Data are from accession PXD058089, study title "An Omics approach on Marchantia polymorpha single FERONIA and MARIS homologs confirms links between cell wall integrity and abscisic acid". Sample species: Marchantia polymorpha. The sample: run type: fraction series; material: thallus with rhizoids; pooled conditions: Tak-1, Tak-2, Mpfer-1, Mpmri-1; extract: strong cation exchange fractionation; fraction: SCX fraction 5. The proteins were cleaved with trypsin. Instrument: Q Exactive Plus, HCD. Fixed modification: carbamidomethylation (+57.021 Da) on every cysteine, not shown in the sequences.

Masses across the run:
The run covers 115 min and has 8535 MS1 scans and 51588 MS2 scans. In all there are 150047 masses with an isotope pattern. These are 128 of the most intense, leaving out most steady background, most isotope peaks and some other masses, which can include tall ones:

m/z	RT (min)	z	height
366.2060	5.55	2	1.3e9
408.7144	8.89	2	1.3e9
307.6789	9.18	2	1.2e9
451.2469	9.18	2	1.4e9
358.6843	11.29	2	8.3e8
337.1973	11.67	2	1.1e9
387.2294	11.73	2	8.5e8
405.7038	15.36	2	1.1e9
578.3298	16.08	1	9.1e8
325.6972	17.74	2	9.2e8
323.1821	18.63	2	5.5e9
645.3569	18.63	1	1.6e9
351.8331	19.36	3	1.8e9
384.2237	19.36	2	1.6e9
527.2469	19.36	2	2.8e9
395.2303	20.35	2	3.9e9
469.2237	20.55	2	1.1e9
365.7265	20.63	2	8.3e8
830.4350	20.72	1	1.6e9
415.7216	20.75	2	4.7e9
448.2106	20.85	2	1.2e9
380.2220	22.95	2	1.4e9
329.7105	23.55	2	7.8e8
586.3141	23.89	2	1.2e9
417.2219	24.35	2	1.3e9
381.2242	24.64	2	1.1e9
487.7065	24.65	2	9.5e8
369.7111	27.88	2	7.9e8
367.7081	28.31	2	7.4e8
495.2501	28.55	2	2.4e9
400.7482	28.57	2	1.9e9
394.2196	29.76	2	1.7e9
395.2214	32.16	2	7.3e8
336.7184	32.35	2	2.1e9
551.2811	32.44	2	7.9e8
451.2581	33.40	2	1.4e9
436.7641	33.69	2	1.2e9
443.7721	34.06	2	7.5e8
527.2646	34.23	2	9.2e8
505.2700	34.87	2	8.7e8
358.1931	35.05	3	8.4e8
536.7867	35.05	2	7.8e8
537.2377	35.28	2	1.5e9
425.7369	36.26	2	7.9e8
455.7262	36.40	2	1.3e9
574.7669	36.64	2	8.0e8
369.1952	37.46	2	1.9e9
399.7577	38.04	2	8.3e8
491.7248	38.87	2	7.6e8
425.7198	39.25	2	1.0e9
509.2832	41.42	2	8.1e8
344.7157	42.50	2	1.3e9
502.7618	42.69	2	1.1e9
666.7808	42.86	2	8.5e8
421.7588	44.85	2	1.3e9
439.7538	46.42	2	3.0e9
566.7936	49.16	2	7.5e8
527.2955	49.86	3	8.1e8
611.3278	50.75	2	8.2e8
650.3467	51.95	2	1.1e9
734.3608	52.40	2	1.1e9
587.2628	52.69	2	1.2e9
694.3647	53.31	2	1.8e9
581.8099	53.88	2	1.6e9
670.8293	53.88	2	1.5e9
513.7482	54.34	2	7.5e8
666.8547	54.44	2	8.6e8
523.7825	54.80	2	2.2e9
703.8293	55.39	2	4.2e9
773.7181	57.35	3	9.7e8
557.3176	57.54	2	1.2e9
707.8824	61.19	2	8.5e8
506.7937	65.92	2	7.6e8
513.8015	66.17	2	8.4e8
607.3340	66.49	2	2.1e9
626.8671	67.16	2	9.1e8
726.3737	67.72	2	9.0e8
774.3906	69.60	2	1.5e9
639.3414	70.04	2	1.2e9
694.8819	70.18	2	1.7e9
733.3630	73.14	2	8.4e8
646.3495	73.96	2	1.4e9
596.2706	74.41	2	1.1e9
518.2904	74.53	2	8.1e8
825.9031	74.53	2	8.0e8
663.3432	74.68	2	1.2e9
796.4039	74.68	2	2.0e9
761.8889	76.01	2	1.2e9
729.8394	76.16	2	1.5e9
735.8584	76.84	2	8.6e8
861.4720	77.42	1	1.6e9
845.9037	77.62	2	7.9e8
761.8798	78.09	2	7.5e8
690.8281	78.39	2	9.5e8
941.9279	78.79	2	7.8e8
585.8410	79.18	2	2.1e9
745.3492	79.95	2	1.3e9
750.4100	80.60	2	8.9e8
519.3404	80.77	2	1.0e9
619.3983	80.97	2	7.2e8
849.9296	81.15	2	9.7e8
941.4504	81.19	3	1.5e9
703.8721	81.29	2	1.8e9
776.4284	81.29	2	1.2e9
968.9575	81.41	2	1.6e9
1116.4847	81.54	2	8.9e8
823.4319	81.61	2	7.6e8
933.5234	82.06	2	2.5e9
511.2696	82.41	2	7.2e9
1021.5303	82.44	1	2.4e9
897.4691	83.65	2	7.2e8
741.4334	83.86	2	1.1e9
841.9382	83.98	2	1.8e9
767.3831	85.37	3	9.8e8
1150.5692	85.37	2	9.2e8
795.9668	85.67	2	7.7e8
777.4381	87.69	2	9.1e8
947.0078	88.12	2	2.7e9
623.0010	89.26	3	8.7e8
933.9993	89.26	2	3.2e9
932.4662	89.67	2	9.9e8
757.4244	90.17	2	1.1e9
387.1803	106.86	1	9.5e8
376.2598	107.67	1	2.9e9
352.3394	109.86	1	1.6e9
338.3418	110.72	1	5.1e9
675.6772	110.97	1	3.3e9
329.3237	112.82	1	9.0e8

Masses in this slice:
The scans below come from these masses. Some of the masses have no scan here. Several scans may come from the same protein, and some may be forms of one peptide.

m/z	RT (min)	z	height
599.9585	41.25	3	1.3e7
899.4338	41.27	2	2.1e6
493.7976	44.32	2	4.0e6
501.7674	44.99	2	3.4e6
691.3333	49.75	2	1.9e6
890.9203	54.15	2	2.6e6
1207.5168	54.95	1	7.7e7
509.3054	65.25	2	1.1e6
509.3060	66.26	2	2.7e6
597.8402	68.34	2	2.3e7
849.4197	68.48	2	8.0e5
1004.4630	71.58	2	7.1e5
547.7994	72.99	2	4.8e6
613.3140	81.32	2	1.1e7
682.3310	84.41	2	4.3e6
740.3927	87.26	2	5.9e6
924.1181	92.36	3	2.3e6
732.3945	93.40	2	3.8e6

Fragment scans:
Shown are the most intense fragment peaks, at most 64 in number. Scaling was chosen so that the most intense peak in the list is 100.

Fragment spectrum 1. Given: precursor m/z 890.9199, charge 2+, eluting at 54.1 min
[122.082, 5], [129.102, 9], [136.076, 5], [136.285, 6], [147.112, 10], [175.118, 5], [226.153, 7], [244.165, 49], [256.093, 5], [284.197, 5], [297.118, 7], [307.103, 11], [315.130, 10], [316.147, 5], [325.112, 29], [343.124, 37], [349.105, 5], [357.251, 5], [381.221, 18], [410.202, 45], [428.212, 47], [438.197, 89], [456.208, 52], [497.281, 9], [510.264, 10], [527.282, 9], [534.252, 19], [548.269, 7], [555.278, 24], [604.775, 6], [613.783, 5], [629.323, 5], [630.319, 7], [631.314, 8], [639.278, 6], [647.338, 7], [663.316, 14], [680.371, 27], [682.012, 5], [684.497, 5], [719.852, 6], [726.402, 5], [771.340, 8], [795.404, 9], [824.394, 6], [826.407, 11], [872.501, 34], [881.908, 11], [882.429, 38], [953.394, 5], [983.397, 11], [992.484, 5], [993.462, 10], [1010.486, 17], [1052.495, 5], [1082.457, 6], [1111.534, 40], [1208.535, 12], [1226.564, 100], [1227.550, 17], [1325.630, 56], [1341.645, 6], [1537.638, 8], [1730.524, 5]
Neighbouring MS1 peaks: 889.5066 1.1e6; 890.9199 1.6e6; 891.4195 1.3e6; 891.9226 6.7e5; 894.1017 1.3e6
Hits: {"[-17.0265]-QGSSIVDTQSDGIEHPK": "very strong, 99%"}
From: alpha,alpha-trehalose-phosphate synthase (UDP-forming) (AXG93_2852s1030, A0A176WKJ3)
Interpreted peaks: 1226.564 y11, 438.197 b5-18, 1325.630 y12, 456.208 b5, 244.165 y2, 428.212 a5, 1111.534 y10, 882.429 y8, 343.124 b4, 325.112 b4-18, 680.371 y6, 555.278 b6, 381.221 y3, 1010.486 y9, 663.316 y12^2, 1208.535 y11-18, 881.908 prec-18^2, 826.407 y16-18^2, 510.264 y4, 993.462 y9-17, 315.130 a4, 147.112 y1, 129.102 y1-18, 795.404 y7, 527.282 a6, 771.340 b8, 226.153 y2-18, 604.775 y11-18^2, 719.852 y13^2, 316.147 internal VDT, 256.093 b3, 992.484 y9-18, 613.783 y11^2

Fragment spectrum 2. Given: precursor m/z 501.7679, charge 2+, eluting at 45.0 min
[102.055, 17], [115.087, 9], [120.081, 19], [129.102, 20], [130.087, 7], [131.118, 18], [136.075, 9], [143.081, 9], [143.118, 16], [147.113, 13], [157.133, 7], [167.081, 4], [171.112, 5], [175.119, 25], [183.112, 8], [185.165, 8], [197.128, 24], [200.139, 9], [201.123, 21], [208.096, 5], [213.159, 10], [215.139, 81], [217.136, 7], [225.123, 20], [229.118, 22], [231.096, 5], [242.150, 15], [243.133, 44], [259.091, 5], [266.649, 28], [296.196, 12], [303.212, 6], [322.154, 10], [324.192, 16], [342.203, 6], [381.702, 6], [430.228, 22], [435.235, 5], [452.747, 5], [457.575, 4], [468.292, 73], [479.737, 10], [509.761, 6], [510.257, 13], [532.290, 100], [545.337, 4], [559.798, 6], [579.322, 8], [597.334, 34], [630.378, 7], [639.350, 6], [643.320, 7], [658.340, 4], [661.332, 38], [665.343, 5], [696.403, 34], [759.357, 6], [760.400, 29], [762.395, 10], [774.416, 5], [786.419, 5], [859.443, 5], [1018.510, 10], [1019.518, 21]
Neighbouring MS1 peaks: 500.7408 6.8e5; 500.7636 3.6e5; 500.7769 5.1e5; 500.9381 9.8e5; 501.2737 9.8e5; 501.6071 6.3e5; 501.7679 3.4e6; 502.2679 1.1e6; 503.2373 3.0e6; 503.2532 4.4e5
Hits: {"ELVEPIM[+15.9949]R": "very strong, 99%"}
From: alpha,alpha-trehalose-phosphate synthase (UDP-forming) (AXG93_2852s1030, A0A176WKJ3)
Interpreted peaks: 532.290 y4, 215.139 a2, 468.292 y4-64, 243.133 b2, 661.332 y5, 597.334 y5-64, 696.403 y6-64, 760.400 y6, 266.649 y4^2, 175.119 y1, 229.118 internal VE, 201.123 internal VE-28, 225.123 b2-18, 102.055 a1, 324.192 b3-18, 213.159 internal LV, 322.154 y2, 185.165 internal LV-28, 643.320 y5-18, 342.203 b3, 435.235 y3

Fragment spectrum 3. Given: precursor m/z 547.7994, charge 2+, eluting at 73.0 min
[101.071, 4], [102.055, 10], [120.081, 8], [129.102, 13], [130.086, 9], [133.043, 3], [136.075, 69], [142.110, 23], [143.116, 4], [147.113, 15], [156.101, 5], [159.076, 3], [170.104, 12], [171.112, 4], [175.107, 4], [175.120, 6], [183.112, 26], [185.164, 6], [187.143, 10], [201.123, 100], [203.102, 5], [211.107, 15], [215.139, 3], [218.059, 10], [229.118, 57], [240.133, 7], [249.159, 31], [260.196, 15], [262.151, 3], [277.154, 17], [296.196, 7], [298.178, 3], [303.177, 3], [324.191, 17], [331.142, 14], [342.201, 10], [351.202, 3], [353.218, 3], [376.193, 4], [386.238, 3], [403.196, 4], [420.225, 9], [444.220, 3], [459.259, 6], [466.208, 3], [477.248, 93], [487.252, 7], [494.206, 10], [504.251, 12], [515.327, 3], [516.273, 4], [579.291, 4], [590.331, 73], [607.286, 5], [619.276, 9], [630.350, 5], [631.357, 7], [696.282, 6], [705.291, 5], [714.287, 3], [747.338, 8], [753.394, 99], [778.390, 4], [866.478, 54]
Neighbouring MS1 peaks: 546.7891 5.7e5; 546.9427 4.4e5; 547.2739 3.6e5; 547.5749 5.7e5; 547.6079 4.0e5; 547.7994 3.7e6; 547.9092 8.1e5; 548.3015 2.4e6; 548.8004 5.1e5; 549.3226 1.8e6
Hits: {"EVIYIGCLK": "very strong, 99%"}
From: alpha,alpha-trehalose-phosphate synthase (UDP-forming) (AXG93_2852s1030, A0A176WKJ3)
Interpreted peaks: 201.123 a2, 753.394 y6, 477.248 y4, 590.331 y5, 136.075 immonium Y, 229.118 b2, 866.478 y7, 249.159 internal IY-28, 277.154 internal IY, 324.191 b3-18, 211.107 b2-18, 260.196 y2, 147.113 y1, 331.142 internal IGC, 129.102 y1-18, 342.201 b3, 102.055 a1, 494.206 internal YIGC, 218.059 internal GC, 130.086 y1-17, 420.225 y3, 487.252 b4-18, 143.116 internal IG-28, 171.112 internal IG, 403.196 y3-17, 133.043 immonium C(cam)

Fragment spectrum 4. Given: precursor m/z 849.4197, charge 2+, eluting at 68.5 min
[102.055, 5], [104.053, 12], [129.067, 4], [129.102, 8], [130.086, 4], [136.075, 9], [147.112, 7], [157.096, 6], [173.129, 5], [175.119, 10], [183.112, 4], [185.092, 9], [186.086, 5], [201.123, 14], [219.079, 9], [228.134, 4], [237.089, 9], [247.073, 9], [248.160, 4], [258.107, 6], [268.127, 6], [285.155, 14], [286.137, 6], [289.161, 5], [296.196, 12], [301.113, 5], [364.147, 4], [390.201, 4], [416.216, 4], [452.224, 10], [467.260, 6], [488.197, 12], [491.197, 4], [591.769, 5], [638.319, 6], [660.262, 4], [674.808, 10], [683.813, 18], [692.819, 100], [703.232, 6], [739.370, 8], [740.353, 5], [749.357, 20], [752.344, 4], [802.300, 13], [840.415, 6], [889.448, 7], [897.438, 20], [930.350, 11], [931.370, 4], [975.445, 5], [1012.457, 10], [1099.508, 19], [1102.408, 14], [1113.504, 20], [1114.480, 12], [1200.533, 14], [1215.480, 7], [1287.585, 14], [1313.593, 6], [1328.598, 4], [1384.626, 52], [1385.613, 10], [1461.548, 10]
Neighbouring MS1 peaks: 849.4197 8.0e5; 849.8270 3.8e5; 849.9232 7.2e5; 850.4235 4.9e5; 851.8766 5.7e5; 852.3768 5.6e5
Hits: {"LSLPSTSDGTTSVYGGR": "very strong, 99%"}
From: Syndetin C-terminal domain-containing protein (Mp_1g19170, A0AAF6ART3)
Interpreted peaks: 692.819 y14^2, 1384.626 y14, 749.357 y15^2, 897.438 y9, 1099.508 y11, 683.813 y14-18^2, 1200.533 y12, 1287.585 y13, 201.123 b2, 488.197 internal PSTSD, 296.196 b3-18, 1012.457 y10, 452.224 y4, 175.119 y1, 185.092 internal PS, 136.075 immonium Y, 739.370 y7, 157.096 internal PS-28, 268.127 internal PST-18, 286.137 internal PST, 638.319 y6, 840.415 y8, 289.161 y3, 740.353 y15-18^2, 173.129 a2, 591.769 y12-18^2, 183.112 b2-18

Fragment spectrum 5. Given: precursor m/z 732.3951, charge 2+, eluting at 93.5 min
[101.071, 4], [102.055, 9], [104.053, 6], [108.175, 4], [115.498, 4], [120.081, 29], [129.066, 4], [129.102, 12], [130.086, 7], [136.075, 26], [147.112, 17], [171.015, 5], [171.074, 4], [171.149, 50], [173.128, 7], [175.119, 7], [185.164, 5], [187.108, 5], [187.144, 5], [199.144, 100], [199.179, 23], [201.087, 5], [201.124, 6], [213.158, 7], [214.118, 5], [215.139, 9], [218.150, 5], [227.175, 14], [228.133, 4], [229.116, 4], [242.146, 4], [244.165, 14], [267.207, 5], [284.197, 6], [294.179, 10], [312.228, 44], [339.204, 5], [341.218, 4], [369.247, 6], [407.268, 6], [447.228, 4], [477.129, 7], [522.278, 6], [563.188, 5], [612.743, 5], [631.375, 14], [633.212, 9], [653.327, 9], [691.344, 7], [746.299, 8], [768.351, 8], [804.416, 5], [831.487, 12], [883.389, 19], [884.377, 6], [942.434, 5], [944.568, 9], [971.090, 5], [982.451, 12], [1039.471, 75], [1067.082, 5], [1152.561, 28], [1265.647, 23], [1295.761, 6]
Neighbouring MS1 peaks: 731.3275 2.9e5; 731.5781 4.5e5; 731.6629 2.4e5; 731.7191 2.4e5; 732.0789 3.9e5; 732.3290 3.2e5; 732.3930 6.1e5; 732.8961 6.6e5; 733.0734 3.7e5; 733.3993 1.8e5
Hits: {"VVLLGVDDMDIFK": "very strong, 99%"}
From: alpha,alpha-trehalose-phosphate synthase (UDP-forming) (AXG93_2852s1030, A0A176WKJ3)
Interpreted peaks: 199.144 b2, 1039.471 y9, 171.149 a2, 312.228 b3, 120.081 immonium F, 1152.561 y10, 199.179 internal LL-28, 1265.647 y11, 883.389 y7, 147.112 y1, 227.175 internal LL, 129.102 y1-18, 982.451 y8, 294.179 y2, 653.327 y5, 768.351 y6, 130.086 y1-17, 213.158 internal VL, 477.129 internal DDMD, 407.268 y3, 201.124 internal DI-28, 104.053 immonium M, 284.197 internal LLG, 185.164 internal VL-28, 229.116 internal DI

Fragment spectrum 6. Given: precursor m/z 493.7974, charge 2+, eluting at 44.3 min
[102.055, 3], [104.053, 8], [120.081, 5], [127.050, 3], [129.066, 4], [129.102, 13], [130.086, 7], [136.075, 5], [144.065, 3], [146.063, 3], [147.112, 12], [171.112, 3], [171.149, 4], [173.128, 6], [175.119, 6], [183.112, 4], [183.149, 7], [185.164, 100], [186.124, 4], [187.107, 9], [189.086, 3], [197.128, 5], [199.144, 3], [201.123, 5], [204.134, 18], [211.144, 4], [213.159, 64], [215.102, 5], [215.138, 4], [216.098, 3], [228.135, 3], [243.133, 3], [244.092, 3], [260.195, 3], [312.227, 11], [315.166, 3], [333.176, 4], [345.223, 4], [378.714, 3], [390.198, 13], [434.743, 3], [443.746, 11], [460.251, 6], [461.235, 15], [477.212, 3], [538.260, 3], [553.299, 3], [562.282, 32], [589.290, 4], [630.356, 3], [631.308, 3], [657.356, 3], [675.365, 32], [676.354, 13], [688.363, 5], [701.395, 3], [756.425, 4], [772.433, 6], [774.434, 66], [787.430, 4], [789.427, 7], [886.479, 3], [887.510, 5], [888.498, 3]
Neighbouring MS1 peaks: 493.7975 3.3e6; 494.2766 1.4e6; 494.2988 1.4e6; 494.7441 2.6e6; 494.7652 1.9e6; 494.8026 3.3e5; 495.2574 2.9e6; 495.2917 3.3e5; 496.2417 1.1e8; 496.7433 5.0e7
Hits: {"VIVLTAGEGK": "very strong, 99%"}
From: Syndetin C-terminal domain-containing protein (Mp_1g19170, A0AAF6ART3)
Interpreted peaks: 185.164 a2, 774.434 y8, 213.159 b2, 562.282 y6, 675.365 y7, 204.134 y2, 461.235 y5, 129.102 y1-18, 390.198 y4, 147.112 y1, 312.227 b3, 187.107 y2-17, 130.086 y1-17, 887.510 y9, 197.128 internal LT-18, 186.124 y2-18, 215.138 internal LT, 756.425 y8-18, 333.176 y3, 129.066 internal AG, 244.092 internal GEG, 378.714 y8-18^2, 102.055 immonium E, 657.356 y7-18, 315.166 y3-18

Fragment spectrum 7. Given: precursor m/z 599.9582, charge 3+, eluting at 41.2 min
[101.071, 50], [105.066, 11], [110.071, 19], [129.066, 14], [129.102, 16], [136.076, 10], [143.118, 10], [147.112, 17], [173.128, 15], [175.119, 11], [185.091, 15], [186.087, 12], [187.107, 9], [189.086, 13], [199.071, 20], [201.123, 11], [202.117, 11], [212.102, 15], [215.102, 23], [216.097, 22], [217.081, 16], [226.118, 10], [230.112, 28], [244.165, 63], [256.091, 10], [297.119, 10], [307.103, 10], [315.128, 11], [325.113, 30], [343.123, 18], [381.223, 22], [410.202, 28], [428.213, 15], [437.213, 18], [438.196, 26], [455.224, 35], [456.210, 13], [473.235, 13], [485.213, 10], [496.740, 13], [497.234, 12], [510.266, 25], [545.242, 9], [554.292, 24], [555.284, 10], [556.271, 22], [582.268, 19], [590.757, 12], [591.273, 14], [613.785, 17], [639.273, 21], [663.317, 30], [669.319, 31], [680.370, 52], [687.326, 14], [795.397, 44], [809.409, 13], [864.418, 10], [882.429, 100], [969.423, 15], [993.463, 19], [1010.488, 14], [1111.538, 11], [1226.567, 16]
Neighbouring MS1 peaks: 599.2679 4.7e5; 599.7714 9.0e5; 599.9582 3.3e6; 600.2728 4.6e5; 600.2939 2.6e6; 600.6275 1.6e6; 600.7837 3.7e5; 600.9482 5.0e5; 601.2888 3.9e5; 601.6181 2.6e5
Against scan 1, this peptide measures about 17.03 Da heavier. The peaks in common include that scan's y6, y7, y8, y9, y10, y11, y11^2 and y12^2. Moved by the same mass: that scan's b5 to 473.235.
Hits: {"QGSSIVDTQSDGIEHPK": "very strong, 99%"}
From: alpha,alpha-trehalose-phosphate synthase (UDP-forming) (AXG93_2852s1030, A0A176WKJ3)
Interpreted peaks: 882.429 y8, 244.165 y2, 680.370 y6, 101.071 a1, 795.397 y7, 455.224 b5-18, 669.319 b7-18, 663.317 y12^2, 230.112 internal TQ, 510.266 y4, 554.292 b6-18, 215.102 internal VD, 556.271 y10^2, 216.097 internal QS, 381.223 y3, 199.071 internal DT-18, 110.071 immonium H, 993.463 y9-17, 437.213 internal GIEH, 343.123 b4-17, 613.785 y11^2, 147.112 y1, 1226.567 y11, 217.081 internal DT, 129.102 y1-18, 173.128 internal SI-28, 212.102 internal TQ-18, 687.326 b7, 1010.488 y9, 496.740 y9-18^2, 189.086 internal DT-28, 473.235 b5, 456.210 b5-17, 186.087 b2, 497.234 y9-17^2, 202.117 internal TQ-28, 201.123 internal SI, 1111.538 y10, 256.091 b3-17, 864.418 y8-18, 187.107 internal VD-28

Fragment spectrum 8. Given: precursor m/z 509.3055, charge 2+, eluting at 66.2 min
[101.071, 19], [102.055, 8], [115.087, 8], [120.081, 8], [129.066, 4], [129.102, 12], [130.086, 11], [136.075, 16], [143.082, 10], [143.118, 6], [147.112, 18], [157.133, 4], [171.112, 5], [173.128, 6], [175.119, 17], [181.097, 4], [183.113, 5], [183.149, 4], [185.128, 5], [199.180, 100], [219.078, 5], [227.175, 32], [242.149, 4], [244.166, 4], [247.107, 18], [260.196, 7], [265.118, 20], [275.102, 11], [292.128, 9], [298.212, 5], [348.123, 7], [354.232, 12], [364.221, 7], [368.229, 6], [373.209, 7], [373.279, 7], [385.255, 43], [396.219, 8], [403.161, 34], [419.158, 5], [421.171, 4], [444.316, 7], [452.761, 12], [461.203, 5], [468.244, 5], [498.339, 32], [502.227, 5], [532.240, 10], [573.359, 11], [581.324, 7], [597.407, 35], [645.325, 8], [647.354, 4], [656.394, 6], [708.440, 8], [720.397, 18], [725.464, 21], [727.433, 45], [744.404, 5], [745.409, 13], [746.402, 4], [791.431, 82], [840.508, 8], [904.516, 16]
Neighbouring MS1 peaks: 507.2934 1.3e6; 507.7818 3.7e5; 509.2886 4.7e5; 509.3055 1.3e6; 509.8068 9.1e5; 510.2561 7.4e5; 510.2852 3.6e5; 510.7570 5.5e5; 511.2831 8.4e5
Hits: {"LLAM[+15.9949]EALLK": "very strong, 99%"}
From: alpha,alpha-trehalose-phosphate synthase (UDP-forming) (AXG93_2852s1030, A0A176WKJ3)
Interpreted peaks: 199.180 a2, 791.431 y7, 727.433 y7-64, 227.175 b2, 720.397 y6, 147.112 y1, 904.516 y8, 129.102 y1-18, 452.761 y8^2, 573.359 y5, 130.086 y1-17, 102.055 immonium E, 396.219 y7^2, 645.325 b6, 260.196 y2, 444.316 y4, 364.221 y7-64^2, 581.324 b6-64, 348.123 internal AM[+15.9949]E, 373.279 y3, 656.394 y6-64, 298.212 b3, 419.158 internal AM[+15.9949]EA, 461.203 internal LAM[+15.9949]E

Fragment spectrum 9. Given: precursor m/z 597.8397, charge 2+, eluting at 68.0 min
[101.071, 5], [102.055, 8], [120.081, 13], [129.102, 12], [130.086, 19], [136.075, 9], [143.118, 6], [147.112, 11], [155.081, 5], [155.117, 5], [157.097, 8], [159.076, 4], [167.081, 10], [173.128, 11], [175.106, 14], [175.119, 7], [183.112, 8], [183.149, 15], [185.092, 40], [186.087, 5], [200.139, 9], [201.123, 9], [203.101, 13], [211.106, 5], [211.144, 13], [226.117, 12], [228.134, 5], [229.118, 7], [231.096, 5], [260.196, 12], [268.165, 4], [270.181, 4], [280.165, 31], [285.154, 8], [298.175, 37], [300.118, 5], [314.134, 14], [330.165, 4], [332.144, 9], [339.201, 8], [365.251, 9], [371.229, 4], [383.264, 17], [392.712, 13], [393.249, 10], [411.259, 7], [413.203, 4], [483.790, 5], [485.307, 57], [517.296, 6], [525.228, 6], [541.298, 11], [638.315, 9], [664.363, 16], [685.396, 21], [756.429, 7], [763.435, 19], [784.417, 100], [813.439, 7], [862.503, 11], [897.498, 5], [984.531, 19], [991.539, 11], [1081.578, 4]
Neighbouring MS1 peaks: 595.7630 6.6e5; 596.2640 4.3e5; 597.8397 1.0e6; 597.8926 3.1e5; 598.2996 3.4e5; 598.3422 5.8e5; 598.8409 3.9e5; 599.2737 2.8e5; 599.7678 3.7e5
Hits: {"LPSIPSDPQIK": "very strong, 99%"}
From: alpha,alpha-trehalose-phosphate synthase (UDP-forming) (AXG93_2852s1030, A0A176WKJ3)
Interpreted peaks: 784.417 y7, 485.307 y4, 185.092 internal PS, 298.175 b3, 280.165 b3-18, 130.086 y1-17, 984.531 y9, 383.264 a4, 183.149 a2, 211.144 b2, 392.712 y7^2, 129.102 y1-18, 260.196 y2, 226.117 internal PQ, 541.298 y10^2, 147.112 y1, 173.128 internal SI-28, 167.081 internal PS-18, 393.249 b4-18, 638.315 internal PSDPQI, 201.123 internal SI, 157.097 internal PS-28, 339.201 internal PQI, 183.112 internal SI-18, 411.259 b4, 525.228 internal PSDPQ, 101.071 immonium Q, 897.498 y8, 300.118 internal PSD, 270.181 a3, 371.229 y3-17, 1081.578 y10, 413.203 internal IPSD
Further peaks fit a co-eluting peptide: TTEVVFEQLK/2 at m/z 597.32, with 203.101 b2, 332.144 b3, 517.296 y4, 664.363 y5, 763.435 y6, 862.503 y7, 991.539 y8

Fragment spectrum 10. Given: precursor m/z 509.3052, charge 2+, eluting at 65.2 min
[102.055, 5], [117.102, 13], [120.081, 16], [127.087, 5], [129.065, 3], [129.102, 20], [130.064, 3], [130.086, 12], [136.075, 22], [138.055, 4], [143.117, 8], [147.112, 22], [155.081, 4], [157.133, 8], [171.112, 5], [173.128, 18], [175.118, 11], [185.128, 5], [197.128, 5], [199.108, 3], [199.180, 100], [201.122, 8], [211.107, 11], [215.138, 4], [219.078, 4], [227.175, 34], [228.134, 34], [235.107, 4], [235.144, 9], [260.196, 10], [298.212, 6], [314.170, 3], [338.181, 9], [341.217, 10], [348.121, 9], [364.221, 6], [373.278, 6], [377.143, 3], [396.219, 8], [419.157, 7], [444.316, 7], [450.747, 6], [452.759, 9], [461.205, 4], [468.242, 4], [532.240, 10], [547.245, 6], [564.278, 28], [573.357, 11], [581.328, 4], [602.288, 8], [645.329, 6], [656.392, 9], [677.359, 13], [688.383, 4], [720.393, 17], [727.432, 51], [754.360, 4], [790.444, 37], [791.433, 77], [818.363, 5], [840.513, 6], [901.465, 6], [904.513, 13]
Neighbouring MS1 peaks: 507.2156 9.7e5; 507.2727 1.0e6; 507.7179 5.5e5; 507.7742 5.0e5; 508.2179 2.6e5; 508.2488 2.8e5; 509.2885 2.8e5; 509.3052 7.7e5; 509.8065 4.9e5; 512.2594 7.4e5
The same precursor as scan 8. Recurring here: scan 8's y3, y4, y5, y6, y7, y7^2, y8 and y8^2.
Hits: {"LLAM[+15.9949]EALLK": "very strong, 99%"}
From: alpha,alpha-trehalose-phosphate synthase (UDP-forming) (AXG93_2852s1030, A0A176WKJ3)
Interpreted peaks: 199.180 a2, 791.433 y7, 727.432 y7-64, 227.175 b2, 147.112 y1, 129.102 y1-18, 720.393 y6, 904.513 y8, 130.086 y1-17, 573.357 y5, 260.196 y2, 452.759 y8^2, 348.121 internal AM[+15.9949]E, 656.392 y6-64, 396.219 y7^2, 157.133 internal LA-28, 444.316 y4, 419.157 internal AM[+15.9949]EA, 840.513 y8-64, 298.212 b3, 373.278 y3, 364.221 y7-64^2, 645.329 b6, 102.055 immonium E, 185.128 internal LA, 461.205 internal LAM[+15.9949]E, 219.078 internal AM[+15.9949], 581.328 b6-64, 314.170 internal EAL

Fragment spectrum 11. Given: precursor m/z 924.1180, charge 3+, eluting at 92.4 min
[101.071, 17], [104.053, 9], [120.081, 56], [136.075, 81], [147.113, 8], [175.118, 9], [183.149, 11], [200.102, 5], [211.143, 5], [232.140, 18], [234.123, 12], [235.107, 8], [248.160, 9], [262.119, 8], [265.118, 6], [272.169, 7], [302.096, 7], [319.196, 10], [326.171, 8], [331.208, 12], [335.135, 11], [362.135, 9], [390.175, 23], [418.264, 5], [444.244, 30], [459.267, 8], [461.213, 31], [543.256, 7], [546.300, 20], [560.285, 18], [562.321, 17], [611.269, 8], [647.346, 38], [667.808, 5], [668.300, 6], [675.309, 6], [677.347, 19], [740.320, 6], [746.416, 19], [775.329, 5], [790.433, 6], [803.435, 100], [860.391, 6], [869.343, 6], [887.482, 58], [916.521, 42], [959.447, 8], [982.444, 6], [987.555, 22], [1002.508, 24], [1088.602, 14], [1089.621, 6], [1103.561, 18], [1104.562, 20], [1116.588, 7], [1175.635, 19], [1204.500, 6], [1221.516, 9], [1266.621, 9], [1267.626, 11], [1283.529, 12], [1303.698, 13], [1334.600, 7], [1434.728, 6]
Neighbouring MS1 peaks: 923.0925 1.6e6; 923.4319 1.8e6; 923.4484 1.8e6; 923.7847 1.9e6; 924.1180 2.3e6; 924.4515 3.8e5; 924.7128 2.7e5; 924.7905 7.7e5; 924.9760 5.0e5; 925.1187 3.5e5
Hits: {"NFQAVDGQVDM[+15.9949]LMQSTALGVTSQVGR isolated at M+2": "very strong, 99%"}
From: PPC domain-containing protein (AXG93_4587s1010, A0A176WM96)
Interpreted peaks: 803.435 y8, 120.081 immonium F, 916.521 y9, 647.346 y6, 461.213 b4, 390.175 b3, 987.555 y10, 546.300 y5, 746.416 y7, 1175.635 y12, 560.285 b5, 232.140 y2, 101.071 immonium Q, 1088.602 y11, 1303.698 y13, 234.123 a2, 331.208 y3, 1221.516 b11, 104.053 immonium M, 175.118 y1, 362.135 internal VDM[+15.9949], 459.267 y4, 959.447 b9, 262.119 b2, 543.256 b5-17, 1334.600 b12, 860.391 b8, 675.309 b6, 1204.500 b11-17, 1434.728 y14, 200.102 internal QA

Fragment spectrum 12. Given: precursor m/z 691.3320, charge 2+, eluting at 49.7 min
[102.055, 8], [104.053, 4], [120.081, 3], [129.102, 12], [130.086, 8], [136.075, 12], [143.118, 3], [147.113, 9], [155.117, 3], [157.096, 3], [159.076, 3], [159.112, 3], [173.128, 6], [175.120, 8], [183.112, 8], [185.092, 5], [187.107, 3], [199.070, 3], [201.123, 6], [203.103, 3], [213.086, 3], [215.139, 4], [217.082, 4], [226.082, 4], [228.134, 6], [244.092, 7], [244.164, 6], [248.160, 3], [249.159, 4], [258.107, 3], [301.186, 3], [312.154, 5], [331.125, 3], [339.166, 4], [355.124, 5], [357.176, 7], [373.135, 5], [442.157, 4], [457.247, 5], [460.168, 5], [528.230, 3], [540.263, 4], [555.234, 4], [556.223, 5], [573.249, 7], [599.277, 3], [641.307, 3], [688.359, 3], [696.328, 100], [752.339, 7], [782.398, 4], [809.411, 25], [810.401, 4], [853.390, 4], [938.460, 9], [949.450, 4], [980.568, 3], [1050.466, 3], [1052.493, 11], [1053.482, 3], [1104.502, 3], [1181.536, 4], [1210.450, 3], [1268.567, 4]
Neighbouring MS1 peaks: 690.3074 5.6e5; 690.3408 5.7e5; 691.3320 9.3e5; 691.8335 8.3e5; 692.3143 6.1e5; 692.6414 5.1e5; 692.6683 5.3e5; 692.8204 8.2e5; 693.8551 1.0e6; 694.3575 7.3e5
Hits: {"LSENELPSSSYR": "very strong, 99%"}
From: Uncharacterized protein (AXG93_4542s1460, A0A176W2C9)
Interpreted peaks: 696.328 y6, 809.411 y7, 136.075 immonium Y, 1052.493 y9, 938.460 y8, 175.120 y1, 102.055 immonium E, 183.112 b2-18, 244.092 internal EN, 573.249 b5, 357.176 internal NEL, 173.128 a2, 201.123 b2, 373.135 internal ENE, 185.092 internal PS, 312.154 b3-18, 460.168 internal SENE, 556.223 b5-17, 355.124 internal ENE-18, 555.234 b5-18, 226.082 internal EN-18, 853.390 b8-17, 217.082 internal SE, 1268.567 y11, 339.166 internal NEL-18, 1181.536 y10, 331.125 internal SEN, 199.070 internal SE-18, 599.277 y5, 157.096 internal PS-28

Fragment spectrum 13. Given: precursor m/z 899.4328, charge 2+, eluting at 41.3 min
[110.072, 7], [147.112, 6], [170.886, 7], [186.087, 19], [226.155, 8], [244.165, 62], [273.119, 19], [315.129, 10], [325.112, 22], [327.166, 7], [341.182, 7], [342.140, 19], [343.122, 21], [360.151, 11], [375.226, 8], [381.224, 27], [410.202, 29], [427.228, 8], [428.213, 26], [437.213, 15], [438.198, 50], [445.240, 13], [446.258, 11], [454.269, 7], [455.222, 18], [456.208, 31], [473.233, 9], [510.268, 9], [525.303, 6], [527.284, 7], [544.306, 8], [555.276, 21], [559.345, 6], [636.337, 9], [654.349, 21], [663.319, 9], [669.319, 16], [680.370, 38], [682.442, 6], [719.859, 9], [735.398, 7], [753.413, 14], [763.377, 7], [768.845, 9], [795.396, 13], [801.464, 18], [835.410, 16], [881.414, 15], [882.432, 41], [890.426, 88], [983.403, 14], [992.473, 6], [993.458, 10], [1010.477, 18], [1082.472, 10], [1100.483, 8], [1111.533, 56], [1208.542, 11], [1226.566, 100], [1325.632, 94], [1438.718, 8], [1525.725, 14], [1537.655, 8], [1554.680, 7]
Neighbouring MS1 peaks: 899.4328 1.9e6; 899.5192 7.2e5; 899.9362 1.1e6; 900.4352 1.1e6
Same neutral mass as scan 7, in a different charge state and at about the same time. Recurring here: that scan's y4, y6, y7, y8, y9, y10, y11 and y12^2.
Hits: {"QGSSIVDTQSDGIEHPK": "very strong, 99%"}
From: alpha,alpha-trehalose-phosphate synthase (UDP-forming) (AXG93_2852s1030, A0A176WKJ3)
Interpreted peaks: 1226.566 y11, 1325.632 y12, 890.426 prec-18^2, 244.165 y2, 1111.533 y10, 882.432 y8, 680.370 y6, 456.208 b5-17, 381.224 y3, 555.276 b6-17, 343.122 b4-17, 342.140 b4-18, 186.087 b2, 273.119 b3, 1010.477 y9, 455.222 b5-18, 669.319 b7-18, 835.410 y16^2, 437.213 internal GIEH, 1525.725 y14, 795.396 y7, 445.240 a5, 1208.542 y11-18, 360.151 b4, 993.458 y9-17, 473.233 b5, 510.268 y4, 768.845 b15-18^2, 719.859 y13^2, 663.319 y12^2, 226.155 y2-18, 1438.718 y13, 1537.655 b15-17, 1100.483 b11-18, 1554.680 b15, 110.072 immonium H, 763.377 y14^2, 147.112 y1, 992.473 y9-18

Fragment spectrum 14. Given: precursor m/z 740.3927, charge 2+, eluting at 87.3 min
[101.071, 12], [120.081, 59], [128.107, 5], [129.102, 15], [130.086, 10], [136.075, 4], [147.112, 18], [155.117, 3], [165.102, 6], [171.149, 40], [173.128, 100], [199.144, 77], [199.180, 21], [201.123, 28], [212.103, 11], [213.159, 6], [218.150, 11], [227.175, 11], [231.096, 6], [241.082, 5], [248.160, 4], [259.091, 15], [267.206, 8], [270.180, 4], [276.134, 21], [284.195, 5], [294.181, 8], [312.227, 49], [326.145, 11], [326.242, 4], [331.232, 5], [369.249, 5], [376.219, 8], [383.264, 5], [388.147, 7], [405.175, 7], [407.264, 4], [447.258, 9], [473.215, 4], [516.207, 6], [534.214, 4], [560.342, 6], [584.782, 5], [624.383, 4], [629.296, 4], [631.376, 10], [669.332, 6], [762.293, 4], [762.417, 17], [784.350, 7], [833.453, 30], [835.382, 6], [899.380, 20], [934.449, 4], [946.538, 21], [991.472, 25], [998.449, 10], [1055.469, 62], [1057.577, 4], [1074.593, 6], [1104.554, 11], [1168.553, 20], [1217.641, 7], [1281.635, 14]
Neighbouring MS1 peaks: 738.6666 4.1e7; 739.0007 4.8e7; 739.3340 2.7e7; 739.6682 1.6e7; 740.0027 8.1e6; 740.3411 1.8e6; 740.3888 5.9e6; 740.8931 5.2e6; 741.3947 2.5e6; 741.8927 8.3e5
Compared with scan 5, the neutral mass is about 16.00 Da heavier. Recurring here: scan 5's b2, b3, y1, y2 and y3. Shifted by that mass: that scan's y5 to 669.332, y6 to 784.350, y7 to 899.380, y8 to 998.449, y9 to 1055.469.
Hits: {"VVLLGVDDM[+15.9949]DIFK": "very strong, 99%"}
From: alpha,alpha-trehalose-phosphate synthase (UDP-forming) (AXG93_2852s1030, A0A176WKJ3)
Interpreted peaks: 199.144 b2, 1055.469 y9, 120.081 immonium F, 312.227 b3, 171.149 a2, 991.472 y9-64, 199.180 internal LL-28, 1168.553 y10, 899.380 y7, 147.112 y1, 129.102 y1-18, 1281.635 y11, 227.175 internal LL, 1104.554 y10-64, 130.086 y1-17, 998.449 y8, 294.181 y2, 784.350 y6, 1217.641 y11-64, 669.332 y5, 835.382 y7-64, 213.159 internal VL, 284.195 internal LLG, 584.782 y10^2, 383.264 internal VLLG, 934.449 y8-64, 326.242 internal VLL, 407.264 y3, 270.180 internal LGV
Further peaks fit a co-eluting peptide: EEFQLAMALAGATK/2 at m/z 740.38, with 248.160 y2, 259.091 b2, 376.219 y4, 447.258 y5, 534.214 b4, 560.342 y6, 631.376 y7, 762.417 y8, 833.453 y9, 946.538 y10, 1074.593 y11

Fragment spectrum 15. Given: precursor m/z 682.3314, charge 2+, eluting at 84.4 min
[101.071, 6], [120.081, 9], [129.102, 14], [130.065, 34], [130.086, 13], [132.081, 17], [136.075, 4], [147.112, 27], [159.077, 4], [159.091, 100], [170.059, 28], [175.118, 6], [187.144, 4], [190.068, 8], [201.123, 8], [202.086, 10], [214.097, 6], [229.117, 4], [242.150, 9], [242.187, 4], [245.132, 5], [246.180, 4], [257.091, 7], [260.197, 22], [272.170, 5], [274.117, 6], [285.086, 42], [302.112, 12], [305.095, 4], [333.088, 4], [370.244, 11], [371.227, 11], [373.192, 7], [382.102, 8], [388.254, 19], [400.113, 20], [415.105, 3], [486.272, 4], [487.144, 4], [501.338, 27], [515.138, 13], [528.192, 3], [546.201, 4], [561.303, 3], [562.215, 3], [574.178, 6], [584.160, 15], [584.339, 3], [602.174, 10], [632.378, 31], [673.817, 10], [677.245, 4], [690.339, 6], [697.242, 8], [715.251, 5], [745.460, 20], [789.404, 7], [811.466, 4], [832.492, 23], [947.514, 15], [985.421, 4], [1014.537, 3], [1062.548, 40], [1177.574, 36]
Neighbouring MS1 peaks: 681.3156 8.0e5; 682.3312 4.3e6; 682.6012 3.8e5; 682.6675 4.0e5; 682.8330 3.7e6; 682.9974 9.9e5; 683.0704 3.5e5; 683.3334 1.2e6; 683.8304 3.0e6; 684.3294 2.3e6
Hits: {"WDDDSLMLQLK": "very strong, 99%"}
From: alpha,alpha-trehalose-phosphate synthase (UDP-forming) (AXG93_2852s1030, A0A176WKJ3)
Interpreted peaks: 159.091 immonium W, 1062.548 y9, 1177.574 y10, 632.378 y5, 147.112 y1, 501.338 y4, 832.492 y7, 260.197 y2, 745.460 y6, 388.254 y3, 947.514 y8, 129.102 y1-18, 130.086 y1-17, 302.112 b2, 371.227 y3-17, 370.244 y3-18, 673.817 prec-17^2, 242.150 internal LQ, 201.123 internal SL, 373.192 internal MLQ, 101.071 immonium Q, 274.117 a2, 245.132 internal LM, 486.272 internal LMLQ, 242.187 y2-18

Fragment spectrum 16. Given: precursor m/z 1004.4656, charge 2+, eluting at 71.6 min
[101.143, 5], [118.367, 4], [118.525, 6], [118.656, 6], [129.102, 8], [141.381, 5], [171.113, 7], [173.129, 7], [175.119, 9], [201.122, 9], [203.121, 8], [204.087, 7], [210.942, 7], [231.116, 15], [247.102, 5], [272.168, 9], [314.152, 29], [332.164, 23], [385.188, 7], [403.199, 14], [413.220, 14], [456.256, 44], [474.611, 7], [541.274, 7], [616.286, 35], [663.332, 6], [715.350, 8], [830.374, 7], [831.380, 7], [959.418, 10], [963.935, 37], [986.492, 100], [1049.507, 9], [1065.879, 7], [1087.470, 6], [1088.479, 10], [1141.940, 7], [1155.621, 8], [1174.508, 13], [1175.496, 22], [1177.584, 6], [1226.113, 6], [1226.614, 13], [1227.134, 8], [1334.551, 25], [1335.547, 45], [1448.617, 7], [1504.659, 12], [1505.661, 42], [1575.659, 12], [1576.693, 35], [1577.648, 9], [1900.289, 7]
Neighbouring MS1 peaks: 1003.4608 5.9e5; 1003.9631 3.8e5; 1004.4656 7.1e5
Hits: {"VMTVAGLCSEQDVCPSPR isolated at M+2": "moderate, 80%", "VMTVAGLCSEQ[+0.9840]DVCPSPR isolated at M+1": "very weak, 20%"}
The extra dalton could be deamidation or an isotope peak.
From: alpha,alpha-trehalose-phosphate synthase (UDP-forming) (AXG93_2852s1030, A0A176WKJ3)
Interpreted peaks under the best match: 1335.547 y11 iso1, 456.256 y4, 1505.661 y13 iso1, 616.286 y5, 314.152 b3-18, 1334.551 y11, 332.164 b3, 231.116 b2, 413.220 b4-18, 403.199 internal MTVA, 1174.508 y10, 1575.659 y14, 1504.659 y13, 1088.479 y9 iso1, 175.119 y1, 272.168 y2, 203.121 a2, 715.350 y6, 541.274 b6-18, 831.380 y7 iso1, 830.374 y7, 1087.470 y9

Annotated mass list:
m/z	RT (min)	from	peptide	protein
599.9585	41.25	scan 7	QGSSIVDTQSDGIEHPK	alpha,alpha-trehalose-phosphate synthase (UDP-forming) (A0A176WKJ3)
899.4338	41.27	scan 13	QGSSIVDTQSDGIEHPK	alpha,alpha-trehalose-phosphate synthase (UDP-forming) (A0A176WKJ3)
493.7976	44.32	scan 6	VIVLTAGEGK	Syndetin C-terminal domain-containing protein (A0AAF6ART3)
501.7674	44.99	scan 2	ELVEPIM[+15.9949]R	alpha,alpha-trehalose-phosphate synthase (UDP-forming) (A0A176WKJ3)
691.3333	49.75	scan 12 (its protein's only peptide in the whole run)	LSENELPSSSYR	Uncharacterized protein (A0A176W2C9) (rests on one peptide)
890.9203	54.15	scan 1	[-17.0265]-QGSSIVDTQSDGIEHPK	alpha,alpha-trehalose-phosphate synthase (UDP-forming) (A0A176WKJ3)
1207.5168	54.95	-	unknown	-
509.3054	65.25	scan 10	LLAM[+15.9949]EALLK	alpha,alpha-trehalose-phosphate synthase (UDP-forming) (A0A176WKJ3)
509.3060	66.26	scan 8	LLAM[+15.9949]EALLK	alpha,alpha-trehalose-phosphate synthase (UDP-forming) (A0A176WKJ3)
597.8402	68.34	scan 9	LPSIPSDPQIK	alpha,alpha-trehalose-phosphate synthase (UDP-forming) (A0A176WKJ3)
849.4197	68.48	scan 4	LSLPSTSDGTTSVYGGR	Syndetin C-terminal domain-containing protein (A0AAF6ART3)
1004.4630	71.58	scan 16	VMTVAGLCSEQDVCPSPR isolated at M+2 (uncertain)	alpha,alpha-trehalose-phosphate synthase (UDP-forming) (A0A176WKJ3)
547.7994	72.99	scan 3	EVIYIGCLK	alpha,alpha-trehalose-phosphate synthase (UDP-forming) (A0A176WKJ3)
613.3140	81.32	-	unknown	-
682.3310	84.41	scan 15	WDDDSLMLQLK	alpha,alpha-trehalose-phosphate synthase (UDP-forming) (A0A176WKJ3)
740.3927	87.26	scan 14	VVLLGVDDM[+15.9949]DIFK	alpha,alpha-trehalose-phosphate synthase (UDP-forming) (A0A176WKJ3)
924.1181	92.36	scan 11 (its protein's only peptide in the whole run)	NFQAVDGQVDM[+15.9949]LMQSTALGVTSQVGR isolated at M+2	PPC domain-containing protein (A0A176WM96) (rests on one peptide)
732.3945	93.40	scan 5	VVLLGVDDMDIFK	alpha,alpha-trehalose-phosphate synthase (UDP-forming) (A0A176WKJ3)

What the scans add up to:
- Scans 1, 2, 3, 5, 7, 8, 9, 10, 13, 14, 15 and 16: 8 peptides of alpha,alpha-trehalose-phosphate synthase (UDP-forming) (AXG93_2852s1030, A0A176WKJ3). These scans cover residues 28-45, 81-91, 99-107, 331-343, 349-357, 451-467, 678-685 and 856-866 of its 886 residues.
- Scans 4 and 6: 2 peptides of Syndetin C-terminal domain-containing protein (Mp_1g19170, A0AAF6ART3). These scans cover residues 73-89 and 673-682 of its 1114 residues.